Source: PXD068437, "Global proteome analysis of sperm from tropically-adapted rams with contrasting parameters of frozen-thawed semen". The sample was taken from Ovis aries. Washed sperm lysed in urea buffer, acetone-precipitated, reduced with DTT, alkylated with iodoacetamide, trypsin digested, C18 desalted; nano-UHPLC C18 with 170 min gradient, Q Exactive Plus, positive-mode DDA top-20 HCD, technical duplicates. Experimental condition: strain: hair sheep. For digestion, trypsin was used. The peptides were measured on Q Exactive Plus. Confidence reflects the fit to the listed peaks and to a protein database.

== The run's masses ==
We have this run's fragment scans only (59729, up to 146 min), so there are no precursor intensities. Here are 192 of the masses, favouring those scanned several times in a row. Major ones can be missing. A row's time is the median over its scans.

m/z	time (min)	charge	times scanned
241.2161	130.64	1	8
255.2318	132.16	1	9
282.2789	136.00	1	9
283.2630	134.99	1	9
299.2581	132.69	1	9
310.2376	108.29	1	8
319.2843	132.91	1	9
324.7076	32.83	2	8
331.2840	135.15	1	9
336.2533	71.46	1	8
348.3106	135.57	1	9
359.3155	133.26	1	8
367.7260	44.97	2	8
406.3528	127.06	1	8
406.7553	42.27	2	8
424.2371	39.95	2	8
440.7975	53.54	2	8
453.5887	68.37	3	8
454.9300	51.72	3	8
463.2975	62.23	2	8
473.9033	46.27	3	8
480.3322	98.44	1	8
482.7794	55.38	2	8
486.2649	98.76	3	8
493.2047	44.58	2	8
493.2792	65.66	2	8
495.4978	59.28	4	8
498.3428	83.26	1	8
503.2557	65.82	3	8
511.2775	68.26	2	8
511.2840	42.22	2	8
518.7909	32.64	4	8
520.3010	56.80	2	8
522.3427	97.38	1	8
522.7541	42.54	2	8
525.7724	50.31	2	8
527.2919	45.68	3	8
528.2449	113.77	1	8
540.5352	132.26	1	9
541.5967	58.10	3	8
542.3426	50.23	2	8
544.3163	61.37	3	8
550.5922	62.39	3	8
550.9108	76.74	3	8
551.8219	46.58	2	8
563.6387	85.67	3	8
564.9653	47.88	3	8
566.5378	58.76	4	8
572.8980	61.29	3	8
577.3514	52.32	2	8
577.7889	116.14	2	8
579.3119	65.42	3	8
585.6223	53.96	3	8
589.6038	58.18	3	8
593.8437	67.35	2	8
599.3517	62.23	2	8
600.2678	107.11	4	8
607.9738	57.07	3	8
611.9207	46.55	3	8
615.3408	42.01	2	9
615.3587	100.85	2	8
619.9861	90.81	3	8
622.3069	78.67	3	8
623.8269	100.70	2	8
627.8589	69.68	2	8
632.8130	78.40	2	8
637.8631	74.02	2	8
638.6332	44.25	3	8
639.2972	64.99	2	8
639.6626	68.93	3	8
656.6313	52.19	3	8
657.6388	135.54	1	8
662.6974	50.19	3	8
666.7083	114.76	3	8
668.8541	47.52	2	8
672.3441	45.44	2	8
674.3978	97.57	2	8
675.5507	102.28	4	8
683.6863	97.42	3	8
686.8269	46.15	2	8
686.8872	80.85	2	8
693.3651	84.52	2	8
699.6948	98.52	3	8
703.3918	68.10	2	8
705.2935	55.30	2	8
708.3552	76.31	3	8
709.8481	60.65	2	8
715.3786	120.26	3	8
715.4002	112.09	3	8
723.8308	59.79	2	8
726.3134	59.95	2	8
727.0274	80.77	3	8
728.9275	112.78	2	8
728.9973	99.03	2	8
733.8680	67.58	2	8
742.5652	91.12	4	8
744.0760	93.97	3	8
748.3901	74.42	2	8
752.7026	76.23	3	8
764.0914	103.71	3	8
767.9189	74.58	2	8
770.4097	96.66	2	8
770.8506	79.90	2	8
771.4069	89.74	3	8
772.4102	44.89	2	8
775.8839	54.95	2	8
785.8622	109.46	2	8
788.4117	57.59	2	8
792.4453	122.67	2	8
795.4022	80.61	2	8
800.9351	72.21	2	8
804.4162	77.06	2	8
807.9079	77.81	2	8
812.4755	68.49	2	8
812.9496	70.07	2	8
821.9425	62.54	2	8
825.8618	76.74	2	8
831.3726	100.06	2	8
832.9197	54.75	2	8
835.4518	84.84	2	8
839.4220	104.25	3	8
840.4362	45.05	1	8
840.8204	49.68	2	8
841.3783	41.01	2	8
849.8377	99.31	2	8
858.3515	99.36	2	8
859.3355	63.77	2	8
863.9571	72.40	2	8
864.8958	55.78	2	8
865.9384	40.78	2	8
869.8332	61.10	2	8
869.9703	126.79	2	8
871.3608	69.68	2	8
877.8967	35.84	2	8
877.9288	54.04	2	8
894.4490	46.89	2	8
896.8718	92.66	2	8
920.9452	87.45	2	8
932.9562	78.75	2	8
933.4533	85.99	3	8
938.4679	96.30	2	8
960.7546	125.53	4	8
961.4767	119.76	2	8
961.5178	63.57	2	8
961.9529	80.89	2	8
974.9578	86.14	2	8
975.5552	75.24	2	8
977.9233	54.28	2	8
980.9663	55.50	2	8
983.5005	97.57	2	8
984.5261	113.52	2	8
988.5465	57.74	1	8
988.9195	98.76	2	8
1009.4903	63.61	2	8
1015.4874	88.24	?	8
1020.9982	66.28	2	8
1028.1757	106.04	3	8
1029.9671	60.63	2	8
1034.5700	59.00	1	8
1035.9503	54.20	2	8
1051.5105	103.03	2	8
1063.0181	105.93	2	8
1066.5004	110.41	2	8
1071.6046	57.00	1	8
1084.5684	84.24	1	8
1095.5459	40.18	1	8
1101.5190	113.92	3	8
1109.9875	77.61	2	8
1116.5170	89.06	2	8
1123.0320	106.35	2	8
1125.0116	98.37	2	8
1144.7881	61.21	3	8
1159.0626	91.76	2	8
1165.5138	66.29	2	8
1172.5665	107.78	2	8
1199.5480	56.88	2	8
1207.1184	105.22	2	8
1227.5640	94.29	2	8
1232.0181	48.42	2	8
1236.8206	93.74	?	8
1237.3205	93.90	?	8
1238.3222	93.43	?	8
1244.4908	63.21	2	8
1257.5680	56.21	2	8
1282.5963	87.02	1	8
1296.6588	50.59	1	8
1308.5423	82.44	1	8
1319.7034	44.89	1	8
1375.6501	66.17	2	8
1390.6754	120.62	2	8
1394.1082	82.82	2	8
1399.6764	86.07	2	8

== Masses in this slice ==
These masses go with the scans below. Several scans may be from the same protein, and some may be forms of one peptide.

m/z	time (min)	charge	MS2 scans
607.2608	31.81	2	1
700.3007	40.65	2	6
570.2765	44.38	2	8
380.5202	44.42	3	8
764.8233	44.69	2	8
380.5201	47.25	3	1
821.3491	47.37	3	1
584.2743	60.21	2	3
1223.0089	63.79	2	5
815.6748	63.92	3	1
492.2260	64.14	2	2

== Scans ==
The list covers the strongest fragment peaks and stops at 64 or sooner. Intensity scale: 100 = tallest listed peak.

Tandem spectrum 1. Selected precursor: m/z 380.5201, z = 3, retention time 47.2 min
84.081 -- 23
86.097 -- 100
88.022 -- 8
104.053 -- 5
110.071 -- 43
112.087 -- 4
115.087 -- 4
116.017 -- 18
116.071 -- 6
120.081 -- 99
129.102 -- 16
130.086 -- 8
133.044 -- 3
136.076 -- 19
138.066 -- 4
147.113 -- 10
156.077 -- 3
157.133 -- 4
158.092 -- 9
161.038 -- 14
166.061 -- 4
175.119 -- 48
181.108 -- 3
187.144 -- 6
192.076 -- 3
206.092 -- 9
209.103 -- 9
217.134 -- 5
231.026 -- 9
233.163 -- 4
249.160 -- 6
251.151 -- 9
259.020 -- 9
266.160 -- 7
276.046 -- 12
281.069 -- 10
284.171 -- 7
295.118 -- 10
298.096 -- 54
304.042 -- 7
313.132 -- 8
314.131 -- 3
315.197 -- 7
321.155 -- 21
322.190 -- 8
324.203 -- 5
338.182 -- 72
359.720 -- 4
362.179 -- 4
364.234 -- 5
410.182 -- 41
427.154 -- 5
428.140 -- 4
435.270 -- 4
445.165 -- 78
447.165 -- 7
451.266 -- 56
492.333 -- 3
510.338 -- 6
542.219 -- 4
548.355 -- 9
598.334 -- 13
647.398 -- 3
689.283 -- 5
Peak labels: y1 +R = 175.119; y2 +Y = 338.182; y3 +I = 451.266; y4 +F = 598.334; b2 +C(cam)H = 298.096; b3 +F = 445.165; b4 +P = 542.219; b5 +F = 689.283; y1-NH3 = 158.092; y2-NH3 = 321.155; b3-H2O = 427.154; a1 = 133.044; imm. L/I = 86.097; imm. H = 110.071; imm. R-NH3 = 112.087; imm. F = 120.081; imm. Y = 136.076
Ranking:
* C(cam)HFPFIYR - firm

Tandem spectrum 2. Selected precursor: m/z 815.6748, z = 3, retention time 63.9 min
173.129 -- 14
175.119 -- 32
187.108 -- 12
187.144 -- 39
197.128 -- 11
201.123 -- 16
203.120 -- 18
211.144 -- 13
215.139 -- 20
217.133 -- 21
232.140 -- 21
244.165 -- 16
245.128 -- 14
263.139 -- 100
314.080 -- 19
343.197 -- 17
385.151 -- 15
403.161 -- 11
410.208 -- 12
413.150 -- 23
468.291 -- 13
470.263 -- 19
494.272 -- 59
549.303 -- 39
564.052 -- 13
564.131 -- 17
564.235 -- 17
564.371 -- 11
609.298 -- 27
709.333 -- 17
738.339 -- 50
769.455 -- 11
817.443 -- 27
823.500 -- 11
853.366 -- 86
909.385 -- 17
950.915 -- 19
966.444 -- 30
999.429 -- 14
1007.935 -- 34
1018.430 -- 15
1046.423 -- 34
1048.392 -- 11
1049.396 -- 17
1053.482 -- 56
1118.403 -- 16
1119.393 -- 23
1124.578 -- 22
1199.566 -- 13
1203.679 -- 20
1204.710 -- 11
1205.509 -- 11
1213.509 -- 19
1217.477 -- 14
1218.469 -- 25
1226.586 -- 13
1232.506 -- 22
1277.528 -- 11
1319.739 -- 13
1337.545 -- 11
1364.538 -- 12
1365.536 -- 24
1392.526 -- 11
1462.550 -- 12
Peak labels: y1 +R = 175.119; y2 +G = 232.140; y4 +YV = 494.272; y5 +D = 609.298; y6 +E = 738.339; y7 +D = 853.366; y8 +L = 966.444; y9 +S = 1053.482; y10 +C(cam) = 1213.509; y15 2+ = 950.915; y16 2+ +N = 1007.935; b9 = 1046.423; b10 +W = 1232.506; b11 +C(cam) = 1392.526; y16-NH3 2+ = 999.429; b3-H2O = 314.080; b4-H2O = 413.150; b12-NH3 = 1462.550; b17-NH3 2+ = 1049.396; a9 = 1018.430; a11 = 1364.538; internal-SL-CO = 173.129; internal-SV = 187.108; internal-SL = 201.123; internal-YV = 263.139
Ranking:
* C(pyrocam)TSVNSEREWC(cam)SLDEDYVGR - fair

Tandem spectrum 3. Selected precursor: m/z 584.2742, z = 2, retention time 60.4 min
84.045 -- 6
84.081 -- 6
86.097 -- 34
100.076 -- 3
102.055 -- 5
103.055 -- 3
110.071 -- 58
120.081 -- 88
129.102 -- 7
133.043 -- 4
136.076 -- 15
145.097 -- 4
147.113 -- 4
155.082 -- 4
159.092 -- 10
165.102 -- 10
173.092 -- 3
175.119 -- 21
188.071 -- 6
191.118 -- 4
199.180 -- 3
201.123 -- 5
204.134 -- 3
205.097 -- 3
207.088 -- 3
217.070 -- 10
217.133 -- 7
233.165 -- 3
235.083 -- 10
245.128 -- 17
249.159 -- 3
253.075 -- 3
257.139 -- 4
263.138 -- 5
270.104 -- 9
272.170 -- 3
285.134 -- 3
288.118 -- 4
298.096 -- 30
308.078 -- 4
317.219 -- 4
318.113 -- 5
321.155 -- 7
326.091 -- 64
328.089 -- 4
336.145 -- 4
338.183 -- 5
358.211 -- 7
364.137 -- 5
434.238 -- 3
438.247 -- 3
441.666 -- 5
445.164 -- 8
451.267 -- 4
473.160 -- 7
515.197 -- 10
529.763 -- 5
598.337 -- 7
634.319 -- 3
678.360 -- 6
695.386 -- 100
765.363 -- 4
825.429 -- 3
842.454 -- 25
Relative to scan 1, this peptide measures about 28.00 Da heavier. Recurring here: that scan's y1, y2, y3 and y4. Shifted by that mass: scan 1's b2 to 326.091, b3 to 473.160.
Peak labels: y1 +R = 175.119; y2 +Y = 338.183; y3 +I = 451.267; y4 +F = 598.337; y5 +P = 695.386; y6 +F = 842.454; b2 +(fo)-C(cam)H = 326.091; b3 +F = 473.160; y2-NH3 = 321.155; y3-NH3 = 434.238; y5-NH3 = 678.360; y6-NH3 = 825.429; b2-H2O = 308.078; a2 = 298.096; a3 = 445.164; internal-FP-CO = 217.133; internal-FP = 245.128; internal-HF-CO = 257.139; internal-HF = 285.134; internal-PFI = 358.211; imm. L/I = 86.097; imm. H = 110.071; imm. F = 120.081; imm. C(cam) = 133.043; imm. Y = 136.076
Ranking:
* (fo)-C(cam)HFPFIYR - good

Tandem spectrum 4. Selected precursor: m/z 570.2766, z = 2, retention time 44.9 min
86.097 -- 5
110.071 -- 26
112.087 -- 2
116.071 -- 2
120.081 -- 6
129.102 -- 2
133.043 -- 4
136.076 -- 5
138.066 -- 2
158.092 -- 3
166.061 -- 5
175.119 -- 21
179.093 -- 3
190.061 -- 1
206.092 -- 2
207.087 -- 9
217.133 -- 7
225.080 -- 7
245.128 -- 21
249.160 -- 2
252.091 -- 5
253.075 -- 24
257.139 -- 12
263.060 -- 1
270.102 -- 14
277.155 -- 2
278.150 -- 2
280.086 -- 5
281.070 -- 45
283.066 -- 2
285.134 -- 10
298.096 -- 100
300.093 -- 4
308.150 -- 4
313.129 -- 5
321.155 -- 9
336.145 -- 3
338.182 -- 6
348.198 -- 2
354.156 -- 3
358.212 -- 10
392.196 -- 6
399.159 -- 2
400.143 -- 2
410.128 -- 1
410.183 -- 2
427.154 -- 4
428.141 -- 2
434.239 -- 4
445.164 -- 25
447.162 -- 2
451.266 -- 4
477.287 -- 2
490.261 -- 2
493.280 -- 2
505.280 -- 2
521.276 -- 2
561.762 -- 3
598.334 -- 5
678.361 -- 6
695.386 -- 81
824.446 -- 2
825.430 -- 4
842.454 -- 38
The same neutral mass as scan 1, at another charge, but 2 min earlier. Shared peaks include that scan's b2, b3, y1, y2, y3 and y4.
Peak labels: y1 +R = 175.119; y2 +Y = 338.182; y3 +I = 451.266; y4 +F = 598.334; y5 +P = 695.386; y5 2+ = 348.198; y6 +F = 842.454; y7 2+ +H = 490.261; b2 +C(cam)H = 298.096; b3 +F = 445.164; y1-NH3 = 158.092; y2-NH3 = 321.155; y3-NH3 = 434.239; y5-NH3 = 678.361; y6-NH3 = 825.430; b2-H2O = 280.086; b3-H2O = 427.154; b5-H2O 2+ = 336.145; a1 = 133.043; a2 = 270.102; precursor-NH3 2+ = 561.762; internal-FP-CO = 217.133; internal-FP = 245.128; internal-IY-CO = 249.160; internal-HF-CO = 257.139; internal-IY = 277.155; internal-HF = 285.134; internal-PFI = 358.212; internal-FPF = 392.196; internal-FPFI = 505.280; internal-PFIY = 521.276; imm. L/I = 86.097; imm. H = 110.071; imm. R-NH3 = 112.087; imm. F = 120.081; imm. Y = 136.076
Ranking:
* C(cam)HFPFIYR - firm

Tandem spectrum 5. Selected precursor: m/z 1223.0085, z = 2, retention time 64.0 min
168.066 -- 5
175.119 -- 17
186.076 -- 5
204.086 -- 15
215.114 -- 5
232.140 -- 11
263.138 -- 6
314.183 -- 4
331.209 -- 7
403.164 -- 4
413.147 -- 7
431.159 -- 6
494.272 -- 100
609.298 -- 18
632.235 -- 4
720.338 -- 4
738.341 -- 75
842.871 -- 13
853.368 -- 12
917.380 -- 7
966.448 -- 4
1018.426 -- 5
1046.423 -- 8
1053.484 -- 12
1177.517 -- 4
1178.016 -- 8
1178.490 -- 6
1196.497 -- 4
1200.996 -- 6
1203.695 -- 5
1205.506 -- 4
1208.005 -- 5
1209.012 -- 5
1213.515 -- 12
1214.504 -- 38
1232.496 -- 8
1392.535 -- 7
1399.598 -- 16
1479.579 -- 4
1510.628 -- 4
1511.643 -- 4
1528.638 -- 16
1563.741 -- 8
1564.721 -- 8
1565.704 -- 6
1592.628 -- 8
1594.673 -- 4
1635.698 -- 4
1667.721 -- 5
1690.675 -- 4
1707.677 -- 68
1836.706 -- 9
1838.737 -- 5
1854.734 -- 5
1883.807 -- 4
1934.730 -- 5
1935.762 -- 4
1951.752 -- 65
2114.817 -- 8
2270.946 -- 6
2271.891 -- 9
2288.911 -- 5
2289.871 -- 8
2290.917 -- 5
Peak labels: y1 +R = 175.119; y2 +G = 232.140; y3 +V = 331.209; y4 +Y = 494.272; y5 +D = 609.298; y6 +E = 738.341; y7 +D = 853.368; y8 +L = 966.448; y9 +S = 1053.484; y10 +C(cam) = 1213.515; y11 +W = 1399.598; y12 +E = 1528.638; y13 2+ +R = 842.871; b4 = 431.159; b6 +NS = 632.235; b8 +ER = 917.380; b9 +E = 1046.423; b10 +W = 1232.496; b11 +C(cam) = 1392.535; b12 +S = 1479.579; b13 +L = 1592.628; b14 +D = 1707.677; b15 +E = 1836.706; b16 +D = 1951.752; b17 +Y = 2114.817; y2-NH3 = 215.114; y3-NH3 = 314.183; y6-H2O = 720.338; y10-NH3 = 1196.497; y12-H2O = 1510.628; y13-NH3 = 1667.721; y15-NH3 = 1883.807; b4-H2O = 413.147; b16-NH3 = 1934.730; a4 = 403.164; a9 = 1018.426; precursor-NH3 2+ = 1214.504; internal-YV = 263.138; y12-H2O M+1 = 1511.643
Ranking:
* C(pyrocam)TSVNSEREWC(cam)SLDEDYVGR - fair

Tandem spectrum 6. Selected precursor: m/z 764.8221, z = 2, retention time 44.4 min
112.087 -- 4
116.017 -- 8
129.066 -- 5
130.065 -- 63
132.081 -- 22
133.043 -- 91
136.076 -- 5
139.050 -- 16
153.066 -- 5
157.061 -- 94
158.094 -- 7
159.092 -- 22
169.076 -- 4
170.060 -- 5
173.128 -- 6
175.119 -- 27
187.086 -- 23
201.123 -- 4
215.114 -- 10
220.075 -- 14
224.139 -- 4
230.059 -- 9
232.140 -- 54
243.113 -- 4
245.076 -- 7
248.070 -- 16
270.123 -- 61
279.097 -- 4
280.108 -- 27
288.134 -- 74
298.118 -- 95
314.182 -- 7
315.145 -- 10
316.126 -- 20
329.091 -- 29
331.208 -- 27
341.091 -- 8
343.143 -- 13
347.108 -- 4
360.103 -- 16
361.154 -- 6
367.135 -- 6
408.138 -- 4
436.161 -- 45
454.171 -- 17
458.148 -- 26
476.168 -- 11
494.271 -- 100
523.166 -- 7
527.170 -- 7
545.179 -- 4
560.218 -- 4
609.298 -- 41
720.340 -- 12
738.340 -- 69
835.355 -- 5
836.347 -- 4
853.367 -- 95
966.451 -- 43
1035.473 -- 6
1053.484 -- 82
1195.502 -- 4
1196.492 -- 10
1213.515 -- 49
Peak labels: y1 +R = 175.119; y2 +G = 232.140; y3 +V = 331.208; y4 +Y = 494.271; y5 +D = 609.298; y6 +E = 738.340; y7 +D = 853.367; y8 +L = 966.451; y9 +S = 1053.484; y10 +C(cam) = 1213.515; b2 +EW = 316.126; y1-NH3 = 158.094; y2-NH3 = 215.114; y3-NH3 = 314.182; y7-H2O = 835.355; y7-NH3 = 836.347; y9-H2O = 1035.473; y10-H2O = 1195.502; y10-NH3 = 1196.492; b2-H2O = 298.118; b3-H2O = 458.148; b4-H2O = 545.179; a2 = 288.134; internal-SL-CO = 173.128; internal-SL = 201.123; internal-C(cam)S-CO = 220.075; internal-C(cam)S-H2O = 230.059; internal-DE = 245.076; internal-C(cam)S = 248.070; internal-DY = 279.097; internal-C(cam)SL-H2O = 343.143; internal-DED = 360.103; internal-C(cam)SL = 361.154; internal-EDY = 408.138; internal-DEDY = 523.166; imm. R-NH3 = 112.087; imm. C(cam) = 133.043; imm. Y = 136.076; imm. W = 159.092
Ranking:
* EWC(cam)SLDEDYVGR - firm

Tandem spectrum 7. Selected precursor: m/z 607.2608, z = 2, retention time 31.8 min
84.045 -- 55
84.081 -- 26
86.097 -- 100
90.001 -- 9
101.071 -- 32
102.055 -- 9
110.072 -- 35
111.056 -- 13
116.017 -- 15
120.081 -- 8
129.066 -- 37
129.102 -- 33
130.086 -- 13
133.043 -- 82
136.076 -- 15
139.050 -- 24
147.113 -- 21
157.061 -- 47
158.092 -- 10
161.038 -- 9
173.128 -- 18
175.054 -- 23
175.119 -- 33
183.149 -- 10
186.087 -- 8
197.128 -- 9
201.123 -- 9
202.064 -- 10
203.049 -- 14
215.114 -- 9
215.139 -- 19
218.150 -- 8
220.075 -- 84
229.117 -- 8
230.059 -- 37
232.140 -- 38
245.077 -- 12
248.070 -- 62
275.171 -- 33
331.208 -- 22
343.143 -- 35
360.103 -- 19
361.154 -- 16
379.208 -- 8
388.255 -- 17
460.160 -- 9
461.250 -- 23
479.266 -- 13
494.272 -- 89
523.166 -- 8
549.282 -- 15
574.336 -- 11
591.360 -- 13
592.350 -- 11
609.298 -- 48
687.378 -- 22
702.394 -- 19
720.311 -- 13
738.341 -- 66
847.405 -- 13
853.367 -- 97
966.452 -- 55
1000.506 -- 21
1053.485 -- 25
Against scan 6, this peptide measures about 315.12 Da lighter. The peaks in common include scan 6's y2, y3, y4, y5, y6, y7, y8 and y9.
Peak labels: y1 +R = 175.119; y2 +G = 232.140; y3 +V = 331.208; y4 +Y = 494.272; y5 +D = 609.298; y6 +E = 738.341; y7 +D = 853.367; y8 +L = 966.452; y9 +S = 1053.485; b2 +C(cam)S = 248.070; b3 +L = 361.154; y1-NH3 = 158.092; y2-NH3 = 215.114; b2-H2O = 230.059; b3-H2O = 343.143; a1 = 133.043; a2 = 220.075; internal-SL-CO = 173.128; internal-SL = 201.123; internal-LD = 229.117; internal-DE = 245.077; internal-DED = 360.103; internal-DEDY = 523.166; imm. E-H2O = 84.045; imm. L/I = 86.097; imm. E = 102.055; imm. Y = 136.076
Ranking:
* C(cam)SLDEDYVGR - firm

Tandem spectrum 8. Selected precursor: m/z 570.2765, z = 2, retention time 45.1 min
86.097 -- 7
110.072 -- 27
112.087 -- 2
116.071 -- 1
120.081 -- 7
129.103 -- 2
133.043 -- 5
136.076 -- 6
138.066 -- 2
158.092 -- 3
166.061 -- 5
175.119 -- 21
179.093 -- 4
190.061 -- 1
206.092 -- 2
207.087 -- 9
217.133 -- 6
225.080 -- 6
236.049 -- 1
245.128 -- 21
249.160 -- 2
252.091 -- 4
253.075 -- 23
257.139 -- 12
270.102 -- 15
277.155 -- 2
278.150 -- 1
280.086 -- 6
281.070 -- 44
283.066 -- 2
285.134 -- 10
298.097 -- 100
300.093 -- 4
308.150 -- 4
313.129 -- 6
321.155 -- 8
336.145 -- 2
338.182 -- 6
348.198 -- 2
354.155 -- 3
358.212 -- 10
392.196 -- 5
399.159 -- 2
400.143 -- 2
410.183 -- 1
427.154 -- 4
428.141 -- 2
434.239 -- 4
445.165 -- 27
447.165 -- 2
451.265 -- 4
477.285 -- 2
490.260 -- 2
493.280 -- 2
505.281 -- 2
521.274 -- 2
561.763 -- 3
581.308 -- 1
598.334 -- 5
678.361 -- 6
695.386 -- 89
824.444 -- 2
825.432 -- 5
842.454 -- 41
Same neutral mass as scan 1, at another charge, but 2 min earlier. Shared peaks include that scan's b2, b3, y1, y2, y3 and y4.
Peak labels: y1 +R = 175.119; y2 +Y = 338.182; y3 +I = 451.265; y4 +F = 598.334; y5 +P = 695.386; y5 2+ = 348.198; y6 +F = 842.454; y7 2+ +H = 490.260; b2 +C(cam)H = 298.097; b3 +F = 445.165; y1-NH3 = 158.092; y2-NH3 = 321.155; y3-NH3 = 434.239; y4-NH3 = 581.308; y5-NH3 = 678.361; y6-NH3 = 825.432; b2-H2O = 280.086; b3-H2O = 427.154; b5-H2O 2+ = 336.145; a1 = 133.043; a2 = 270.102; precursor-NH3 2+ = 561.763; internal-FP-CO = 217.133; internal-FP = 245.128; internal-IY-CO = 249.160; internal-HF-CO = 257.139; internal-IY = 277.155; internal-HF = 285.134; internal-PFI = 358.212; internal-FPF = 392.196; internal-FPFI = 505.281; internal-PFIY = 521.274; imm. L/I = 86.097; imm. H = 110.072; imm. R-NH3 = 112.087; imm. F = 120.081; imm. Y = 136.076
Ranking:
* C(cam)HFPFIYR - firm

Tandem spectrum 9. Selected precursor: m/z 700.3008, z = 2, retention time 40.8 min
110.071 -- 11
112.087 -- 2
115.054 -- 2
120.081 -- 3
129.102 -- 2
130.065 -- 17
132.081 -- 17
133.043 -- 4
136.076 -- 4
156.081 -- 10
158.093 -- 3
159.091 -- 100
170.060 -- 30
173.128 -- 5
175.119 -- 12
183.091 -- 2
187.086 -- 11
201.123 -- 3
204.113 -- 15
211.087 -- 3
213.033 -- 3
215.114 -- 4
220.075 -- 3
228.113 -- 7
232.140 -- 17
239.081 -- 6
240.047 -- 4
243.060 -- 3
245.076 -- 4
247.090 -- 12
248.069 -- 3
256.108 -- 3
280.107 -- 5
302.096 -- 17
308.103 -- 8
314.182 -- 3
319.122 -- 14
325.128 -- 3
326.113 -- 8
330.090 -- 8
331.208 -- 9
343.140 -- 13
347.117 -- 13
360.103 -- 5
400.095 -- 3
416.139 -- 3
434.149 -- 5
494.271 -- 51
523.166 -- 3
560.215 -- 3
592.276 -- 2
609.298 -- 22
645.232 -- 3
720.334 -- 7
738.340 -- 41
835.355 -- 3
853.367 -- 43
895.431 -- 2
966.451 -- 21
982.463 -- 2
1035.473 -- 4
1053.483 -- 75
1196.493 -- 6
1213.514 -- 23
Compared with scan 6, this peptide measures about 129.04 Da lighter. Shared peaks include scan 6's y3, y4, y5, y6, y7, y8, y9 and y10.
Peak labels: y1 +R = 175.119; y2 +G = 232.140; y3 +V = 331.208; y4 +Y = 494.271; y5 +D = 609.298; y6 +E = 738.340; y7 +D = 853.367; y8 +L = 966.451; y9 +S = 1053.483; y10 +C(cam) = 1213.514; b2 +WC(cam) = 347.117; b3 +S = 434.149; y1-NH3 = 158.093; y2-NH3 = 215.114; y3-NH3 = 314.182; y5-NH3 = 592.276; y6-H2O = 720.334; y7-H2O = 835.355; y9-H2O = 1035.473; y10-NH3 = 1196.493; b3-H2O = 416.139; a2 = 319.122; internal-SL-CO = 173.128; internal-SL = 201.123; internal-C(cam)S-CO = 220.075; internal-DE = 245.076; internal-C(cam)S = 248.069; internal-DED = 360.103; internal-DEDY = 523.166; imm. R-NH3 = 112.087; imm. C(cam) = 133.043; imm. Y = 136.076; imm. W = 159.091
Ranking:
* WC(cam)SLDEDYVGR - firm

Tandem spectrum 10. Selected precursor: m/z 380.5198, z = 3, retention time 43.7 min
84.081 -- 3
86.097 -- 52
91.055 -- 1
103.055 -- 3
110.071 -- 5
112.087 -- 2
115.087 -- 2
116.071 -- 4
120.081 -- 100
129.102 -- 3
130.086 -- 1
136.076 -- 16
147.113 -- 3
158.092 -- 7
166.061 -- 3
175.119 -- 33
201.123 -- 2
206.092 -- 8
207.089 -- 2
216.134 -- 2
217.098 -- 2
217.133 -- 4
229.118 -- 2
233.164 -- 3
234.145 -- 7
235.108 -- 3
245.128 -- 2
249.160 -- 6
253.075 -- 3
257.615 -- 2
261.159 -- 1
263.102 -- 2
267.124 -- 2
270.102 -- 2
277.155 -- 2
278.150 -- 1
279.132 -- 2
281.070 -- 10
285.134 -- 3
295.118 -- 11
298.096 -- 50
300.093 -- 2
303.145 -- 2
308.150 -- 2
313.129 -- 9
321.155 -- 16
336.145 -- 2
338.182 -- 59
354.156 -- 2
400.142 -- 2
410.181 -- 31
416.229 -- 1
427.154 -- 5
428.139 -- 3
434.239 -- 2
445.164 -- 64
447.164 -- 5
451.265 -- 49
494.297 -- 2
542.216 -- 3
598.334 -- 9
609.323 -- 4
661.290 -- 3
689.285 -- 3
The same neutral mass as scan 8, in a different charge state. Shared peaks include that scan's b2, b3, y1, y2, y3 and y4.
Peak labels: y1 +R = 175.119; y2 +Y = 338.182; y3 +I = 451.265; y4 +F = 598.334; b2 +C(cam)H = 298.096; b3 +F = 445.164; b4 +P = 542.216; b5 +F = 689.285; y1-NH3 = 158.092; y2-NH3 = 321.155; y3-NH3 = 434.239; b3-H2O = 427.154; b5-H2O 2+ = 336.145; a2 = 270.102; a5 = 661.290; internal-FP-CO = 217.133; internal-FI-CO = 233.164; internal-FP = 245.128; internal-IY-CO = 249.160; internal-FI = 261.159; internal-IY = 277.155; internal-HF = 285.134; imm. L/I = 86.097; imm. H = 110.071; imm. R-NH3 = 112.087; imm. F = 120.081; imm. Y = 136.076
Ranking:
* C(cam)HFPFIYR - firm

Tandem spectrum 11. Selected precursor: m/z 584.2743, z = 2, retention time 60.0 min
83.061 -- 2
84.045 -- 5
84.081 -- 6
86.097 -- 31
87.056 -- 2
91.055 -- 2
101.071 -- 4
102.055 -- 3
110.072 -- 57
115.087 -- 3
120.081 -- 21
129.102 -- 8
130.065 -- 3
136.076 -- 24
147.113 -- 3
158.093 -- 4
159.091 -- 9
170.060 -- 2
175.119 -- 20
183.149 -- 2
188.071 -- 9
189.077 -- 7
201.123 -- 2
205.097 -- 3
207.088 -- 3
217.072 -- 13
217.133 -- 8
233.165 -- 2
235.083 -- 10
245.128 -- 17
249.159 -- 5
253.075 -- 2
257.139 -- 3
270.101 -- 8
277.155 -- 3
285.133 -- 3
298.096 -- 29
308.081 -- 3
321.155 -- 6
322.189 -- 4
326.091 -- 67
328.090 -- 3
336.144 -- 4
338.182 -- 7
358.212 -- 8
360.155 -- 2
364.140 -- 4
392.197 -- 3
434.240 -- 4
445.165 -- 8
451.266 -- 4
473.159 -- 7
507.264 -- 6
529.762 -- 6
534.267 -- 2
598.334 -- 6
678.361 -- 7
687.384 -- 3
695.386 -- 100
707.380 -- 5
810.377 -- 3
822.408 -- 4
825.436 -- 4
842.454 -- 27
Same precursor as scan 3 and at about the same time. Recurring here: that scan's b2, b3, y1, y2, y3, y4, y5 and y6.
Peak labels: y1 +R = 175.119; y2 +Y = 338.182; y3 +I = 451.266; y4 +F = 598.334; y5 +P = 695.386; y6 +F = 842.454; b2 +(fo)-C(cam)H = 326.091; b3 +F = 473.159; y1-NH3 = 158.093; y2-NH3 = 321.155; y3-NH3 = 434.240; y5-NH3 = 678.361; y6-NH3 = 825.436; b2-H2O = 308.081; a2 = 298.096; a3 = 445.165; internal-FP-CO = 217.133; internal-FP = 245.128; internal-IY-CO = 249.159; internal-HF-CO = 257.139; internal-IY = 277.155; internal-HF = 285.133; internal-PFI = 358.212; internal-FPF = 392.197; imm. L/I = 86.097; imm. H = 110.072; imm. F = 120.081; imm. Y = 136.076
Ranking:
* (fo)-C(cam)HFPFIYR - good

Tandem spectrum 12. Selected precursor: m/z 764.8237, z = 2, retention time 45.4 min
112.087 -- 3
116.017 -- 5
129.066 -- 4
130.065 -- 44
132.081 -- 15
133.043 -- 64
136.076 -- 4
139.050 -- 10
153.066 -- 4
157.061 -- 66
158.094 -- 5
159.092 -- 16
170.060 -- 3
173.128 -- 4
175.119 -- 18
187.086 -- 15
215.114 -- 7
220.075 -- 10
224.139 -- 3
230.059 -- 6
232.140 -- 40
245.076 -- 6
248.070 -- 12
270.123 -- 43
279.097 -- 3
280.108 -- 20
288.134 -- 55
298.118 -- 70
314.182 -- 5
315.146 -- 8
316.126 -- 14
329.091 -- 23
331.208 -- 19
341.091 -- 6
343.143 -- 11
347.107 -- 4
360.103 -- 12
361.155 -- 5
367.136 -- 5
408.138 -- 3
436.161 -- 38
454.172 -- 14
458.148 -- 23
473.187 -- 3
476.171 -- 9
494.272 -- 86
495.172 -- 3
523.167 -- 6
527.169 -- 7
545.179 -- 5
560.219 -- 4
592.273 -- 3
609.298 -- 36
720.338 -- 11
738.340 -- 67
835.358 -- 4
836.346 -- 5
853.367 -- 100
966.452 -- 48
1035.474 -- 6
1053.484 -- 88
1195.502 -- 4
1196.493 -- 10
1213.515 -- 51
The same precursor as scan 6. Shared peaks include that scan's y3, y4, y5, y6, y7, y8, y9 and y10.
Peak labels: y1 +R = 175.119; y2 +G = 232.140; y3 +V = 331.208; y4 +Y = 494.272; y5 +D = 609.298; y6 +E = 738.340; y7 +D = 853.367; y8 +L = 966.452; y9 +S = 1053.484; y10 +C(cam) = 1213.515; b2 +EW = 316.126; y1-NH3 = 158.094; y2-NH3 = 215.114; y3-NH3 = 314.182; y5-NH3 = 592.273; y7-H2O = 835.358; y7-NH3 = 836.346; y9-H2O = 1035.474; y10-H2O = 1195.502; y10-NH3 = 1196.493; b2-H2O = 298.118; b3-H2O = 458.148; b4-H2O = 545.179; a2 = 288.134; internal-C(cam)S-CO = 220.075; internal-C(cam)S-H2O = 230.059; internal-DE = 245.076; internal-C(cam)S = 248.070; internal-DY = 279.097; internal-C(cam)SL-H2O = 343.143; internal-DED = 360.103; internal-C(cam)SL = 361.155; internal-EDY = 408.138; internal-LDED = 473.187; internal-DEDY = 523.167; imm. R-NH3 = 112.087; imm. C(cam) = 133.043; imm. Y = 136.076; imm. W = 159.092
Ranking:
* EWC(cam)SLDEDYVGR - firm

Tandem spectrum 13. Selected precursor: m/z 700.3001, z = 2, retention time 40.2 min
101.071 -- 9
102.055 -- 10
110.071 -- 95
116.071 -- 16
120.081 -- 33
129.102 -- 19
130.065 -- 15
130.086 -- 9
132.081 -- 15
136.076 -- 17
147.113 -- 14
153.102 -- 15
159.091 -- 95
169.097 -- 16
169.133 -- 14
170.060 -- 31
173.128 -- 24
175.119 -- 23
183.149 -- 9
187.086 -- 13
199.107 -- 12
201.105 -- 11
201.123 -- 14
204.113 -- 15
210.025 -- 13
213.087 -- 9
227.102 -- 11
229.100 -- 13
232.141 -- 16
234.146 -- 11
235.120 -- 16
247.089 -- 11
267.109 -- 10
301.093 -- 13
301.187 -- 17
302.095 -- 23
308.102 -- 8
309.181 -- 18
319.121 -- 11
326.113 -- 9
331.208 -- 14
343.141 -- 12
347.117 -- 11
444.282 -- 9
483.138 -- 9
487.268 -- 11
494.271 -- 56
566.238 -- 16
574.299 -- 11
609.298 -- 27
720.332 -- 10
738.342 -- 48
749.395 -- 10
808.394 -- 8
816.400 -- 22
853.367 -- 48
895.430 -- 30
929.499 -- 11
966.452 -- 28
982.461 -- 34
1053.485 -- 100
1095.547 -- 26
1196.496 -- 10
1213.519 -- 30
The same precursor as scan 9. The peaks in common include scan 9's y3, y4, y5, y6, y7, y8, y9 and y10.
Peak labels: y1 +R = 175.119; y2 +G = 232.141; y3 +V = 331.208; y4 +Y = 494.271; y5 +D = 609.298; y6 +E = 738.342; y7 +D = 853.367; y8 +L = 966.452; y9 +S = 1053.485; y10 +C(cam) = 1213.519; b2 +WC(cam) = 347.117; y6-H2O = 720.332; y10-NH3 = 1196.496; a2 = 319.121; internal-SL-CO = 173.128; internal-SL = 201.123; imm. E = 102.055; imm. Y = 136.076; imm. W = 159.091
Ranking:
* WC(cam)SLDEDYVGR - firm

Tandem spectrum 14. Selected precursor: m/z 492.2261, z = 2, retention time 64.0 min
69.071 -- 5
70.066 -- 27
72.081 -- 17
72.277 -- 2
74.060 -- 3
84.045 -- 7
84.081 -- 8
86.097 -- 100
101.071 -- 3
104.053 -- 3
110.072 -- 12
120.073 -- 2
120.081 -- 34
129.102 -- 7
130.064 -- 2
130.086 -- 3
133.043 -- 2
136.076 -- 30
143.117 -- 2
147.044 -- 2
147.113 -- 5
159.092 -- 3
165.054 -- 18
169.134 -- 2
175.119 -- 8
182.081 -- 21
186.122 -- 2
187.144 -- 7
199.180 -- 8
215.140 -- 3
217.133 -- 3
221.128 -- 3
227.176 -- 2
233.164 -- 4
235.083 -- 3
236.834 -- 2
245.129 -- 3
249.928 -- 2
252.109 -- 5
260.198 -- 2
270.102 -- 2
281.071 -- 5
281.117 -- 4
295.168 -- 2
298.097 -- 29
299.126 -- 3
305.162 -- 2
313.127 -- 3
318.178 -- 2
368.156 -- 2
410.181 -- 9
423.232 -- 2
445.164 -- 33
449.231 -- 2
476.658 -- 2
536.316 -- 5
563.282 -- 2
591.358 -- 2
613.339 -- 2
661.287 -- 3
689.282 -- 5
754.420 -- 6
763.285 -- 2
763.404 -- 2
Relative to scan 10, this peptide measures about 156.10 Da lighter. The peaks in common include scan 10's b2, b3 and b5. Moved by the same mass: that scan's y2 to 182.081 (y1 here), y3 to 295.168 (y2 here).
Peak labels: y1 +Y = 182.081; y2 +I = 295.168; b2 +C(cam)H = 298.097; b3 +F = 445.164; b5 +PF = 689.282; a1 = 133.043; a2 = 270.102; a5 = 661.287; internal-FP-CO = 217.133; internal-FP = 245.129; imm. P = 70.066; imm. L/I = 86.097; imm. H = 110.072; imm. F = 120.081; imm. Y = 136.076
Ranking:
* C(cam)HFPFIY - fair

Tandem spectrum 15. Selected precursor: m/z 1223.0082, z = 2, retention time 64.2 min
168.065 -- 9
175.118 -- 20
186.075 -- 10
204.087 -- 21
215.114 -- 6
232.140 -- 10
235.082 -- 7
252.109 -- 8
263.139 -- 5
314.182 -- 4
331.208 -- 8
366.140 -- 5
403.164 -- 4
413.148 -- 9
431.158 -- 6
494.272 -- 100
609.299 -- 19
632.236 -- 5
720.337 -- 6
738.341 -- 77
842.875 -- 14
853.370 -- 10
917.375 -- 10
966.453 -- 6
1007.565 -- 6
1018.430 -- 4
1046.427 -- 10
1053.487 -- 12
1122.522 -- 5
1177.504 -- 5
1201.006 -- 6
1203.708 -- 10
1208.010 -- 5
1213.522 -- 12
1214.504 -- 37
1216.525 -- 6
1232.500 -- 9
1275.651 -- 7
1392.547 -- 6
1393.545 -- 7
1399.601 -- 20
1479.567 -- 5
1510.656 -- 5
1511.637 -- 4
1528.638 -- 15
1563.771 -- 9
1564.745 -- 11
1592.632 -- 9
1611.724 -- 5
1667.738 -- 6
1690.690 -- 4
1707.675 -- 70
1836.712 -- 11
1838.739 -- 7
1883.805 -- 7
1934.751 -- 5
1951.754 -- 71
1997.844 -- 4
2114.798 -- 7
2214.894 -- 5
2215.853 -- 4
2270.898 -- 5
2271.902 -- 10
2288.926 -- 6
Against scan 12, this peptide measures about 916.37 Da heavier. Shared peaks include scan 12's y3, y4, y5, y6, y7, y8, y9 and y10. Moved by the same mass: scan 12's b2 to 1232.500 (b10 here).
Peak labels: y1 +R = 175.118; y2 +G = 232.140; y3 +V = 331.208; y4 +Y = 494.272; y5 +D = 609.299; y6 +E = 738.341; y7 +D = 853.370; y8 +L = 966.453; y9 +S = 1053.487; y10 +C(cam) = 1213.522; y11 +W = 1399.601; y12 +E = 1528.638; y13 2+ +R = 842.875; b4 = 431.158; b6 +NS = 632.236; b8 +ER = 917.375; b9 +E = 1046.427; b10 +W = 1232.500; b11 +C(cam) = 1392.547; b12 +S = 1479.567; b13 +L = 1592.632; b14 +D = 1707.675; b15 +E = 1836.712; b16 +D = 1951.754; b17 +Y = 2114.798; b19 +VG = 2270.898; y2-NH3 = 215.114; y3-NH3 = 314.182; y6-H2O = 720.337; y15-NH3 = 1883.805; y16-NH3 = 1997.844; b4-H2O = 413.148; a4 = 403.164; a9 = 1018.430; precursor-NH3 2+ = 1214.504; internal-YV = 263.139; b11 M+1 = 1393.545; b19 M+1 = 2271.902
Ranking:
* C(pyrocam)TSVNSEREWC(cam)SLDEDYVGR - fair

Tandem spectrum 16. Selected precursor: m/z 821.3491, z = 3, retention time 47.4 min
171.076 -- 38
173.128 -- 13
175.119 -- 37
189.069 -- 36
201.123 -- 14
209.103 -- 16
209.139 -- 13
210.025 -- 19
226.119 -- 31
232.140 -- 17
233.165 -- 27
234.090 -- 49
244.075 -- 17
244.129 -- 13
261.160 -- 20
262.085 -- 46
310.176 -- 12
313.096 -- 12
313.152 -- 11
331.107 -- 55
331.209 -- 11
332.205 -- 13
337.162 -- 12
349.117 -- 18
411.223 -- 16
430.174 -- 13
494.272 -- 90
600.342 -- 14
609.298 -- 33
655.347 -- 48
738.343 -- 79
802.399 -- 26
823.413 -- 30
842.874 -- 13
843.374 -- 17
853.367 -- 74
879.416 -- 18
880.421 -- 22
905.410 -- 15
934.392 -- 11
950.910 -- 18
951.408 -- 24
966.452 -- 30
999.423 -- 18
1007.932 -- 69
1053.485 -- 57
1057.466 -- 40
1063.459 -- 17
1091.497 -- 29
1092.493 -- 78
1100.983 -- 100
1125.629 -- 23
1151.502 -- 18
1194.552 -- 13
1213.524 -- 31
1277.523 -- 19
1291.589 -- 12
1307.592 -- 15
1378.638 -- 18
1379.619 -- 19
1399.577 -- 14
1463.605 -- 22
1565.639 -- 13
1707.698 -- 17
Compared with scan 12, this peptide measures about 933.39 Da heavier. The peaks in common include scan 12's y3, y4, y5, y6, y7, y8, y9 and y10.
Peak labels: y1 +R = 175.119; y2 +G = 232.140; y3 +V = 331.209; y4 +Y = 494.272; y5 +D = 609.298; y6 +E = 738.343; y7 +D = 853.367; y8 +L = 966.452; y9 +S = 1053.485; y10 +C(cam) = 1213.524; y13 2+ +REW = 842.874; y15 2+ +SE = 950.910; y16 2+ +N = 1007.932; y17 2+ +V = 1057.466; y18 2+ +S = 1100.983; y19 2+ +T = 1151.502; b2 +C(cam)T = 262.085; b3 +S = 349.117; y16-NH3 2+ = 999.423; b2-H2O = 244.075; b3-H2O = 331.107; b4-H2O = 430.174; a2 = 234.090; internal-SL-CO = 173.128; internal-SL = 201.123; y13 2+ M+1 = 843.374; y15 2+ M+1 = 951.408
Ranking:
* C(cam)TSVNSEREWC(cam)SLDEDYVGR - firm

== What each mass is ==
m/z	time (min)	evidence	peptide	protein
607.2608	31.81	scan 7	C(cam)SLDEDYVGR	BSP5
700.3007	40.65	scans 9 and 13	WC(cam)SLDEDYVGR	BSP5
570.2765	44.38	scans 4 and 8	C(cam)HFPFIYR	BSP5
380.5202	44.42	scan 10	C(cam)HFPFIYR	BSP5
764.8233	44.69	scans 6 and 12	EWC(cam)SLDEDYVGR	BSP5
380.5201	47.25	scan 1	C(cam)HFPFIYR	BSP5
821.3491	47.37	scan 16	C(cam)TSVNSEREWC(cam)SLDEDYVGR	BSP5
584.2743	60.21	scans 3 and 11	(fo)-C(cam)HFPFIYR	BSP5
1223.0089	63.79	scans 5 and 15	C(pyrocam)TSVNSEREWC(cam)SLDEDYVGR (uncertain)	BSP5, if the peptide is right
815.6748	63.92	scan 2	C(pyrocam)TSVNSEREWC(cam)SLDEDYVGR (uncertain)	BSP5, if the peptide is right
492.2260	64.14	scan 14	C(cam)HFPFIY (uncertain)	BSP5, if the peptide is right

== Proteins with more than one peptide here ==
- Scans 1, 3, 4, 6, 7, 8, 9, 10, 11, 12, 13 and 16: 5 peptides of Binder of sperm 5 (BSP5, A0AC11CGR6). These scans cover residues 77-96 and 108-115 of its 152 residues. Scans 2, 5, 14 and 15 may belong here too.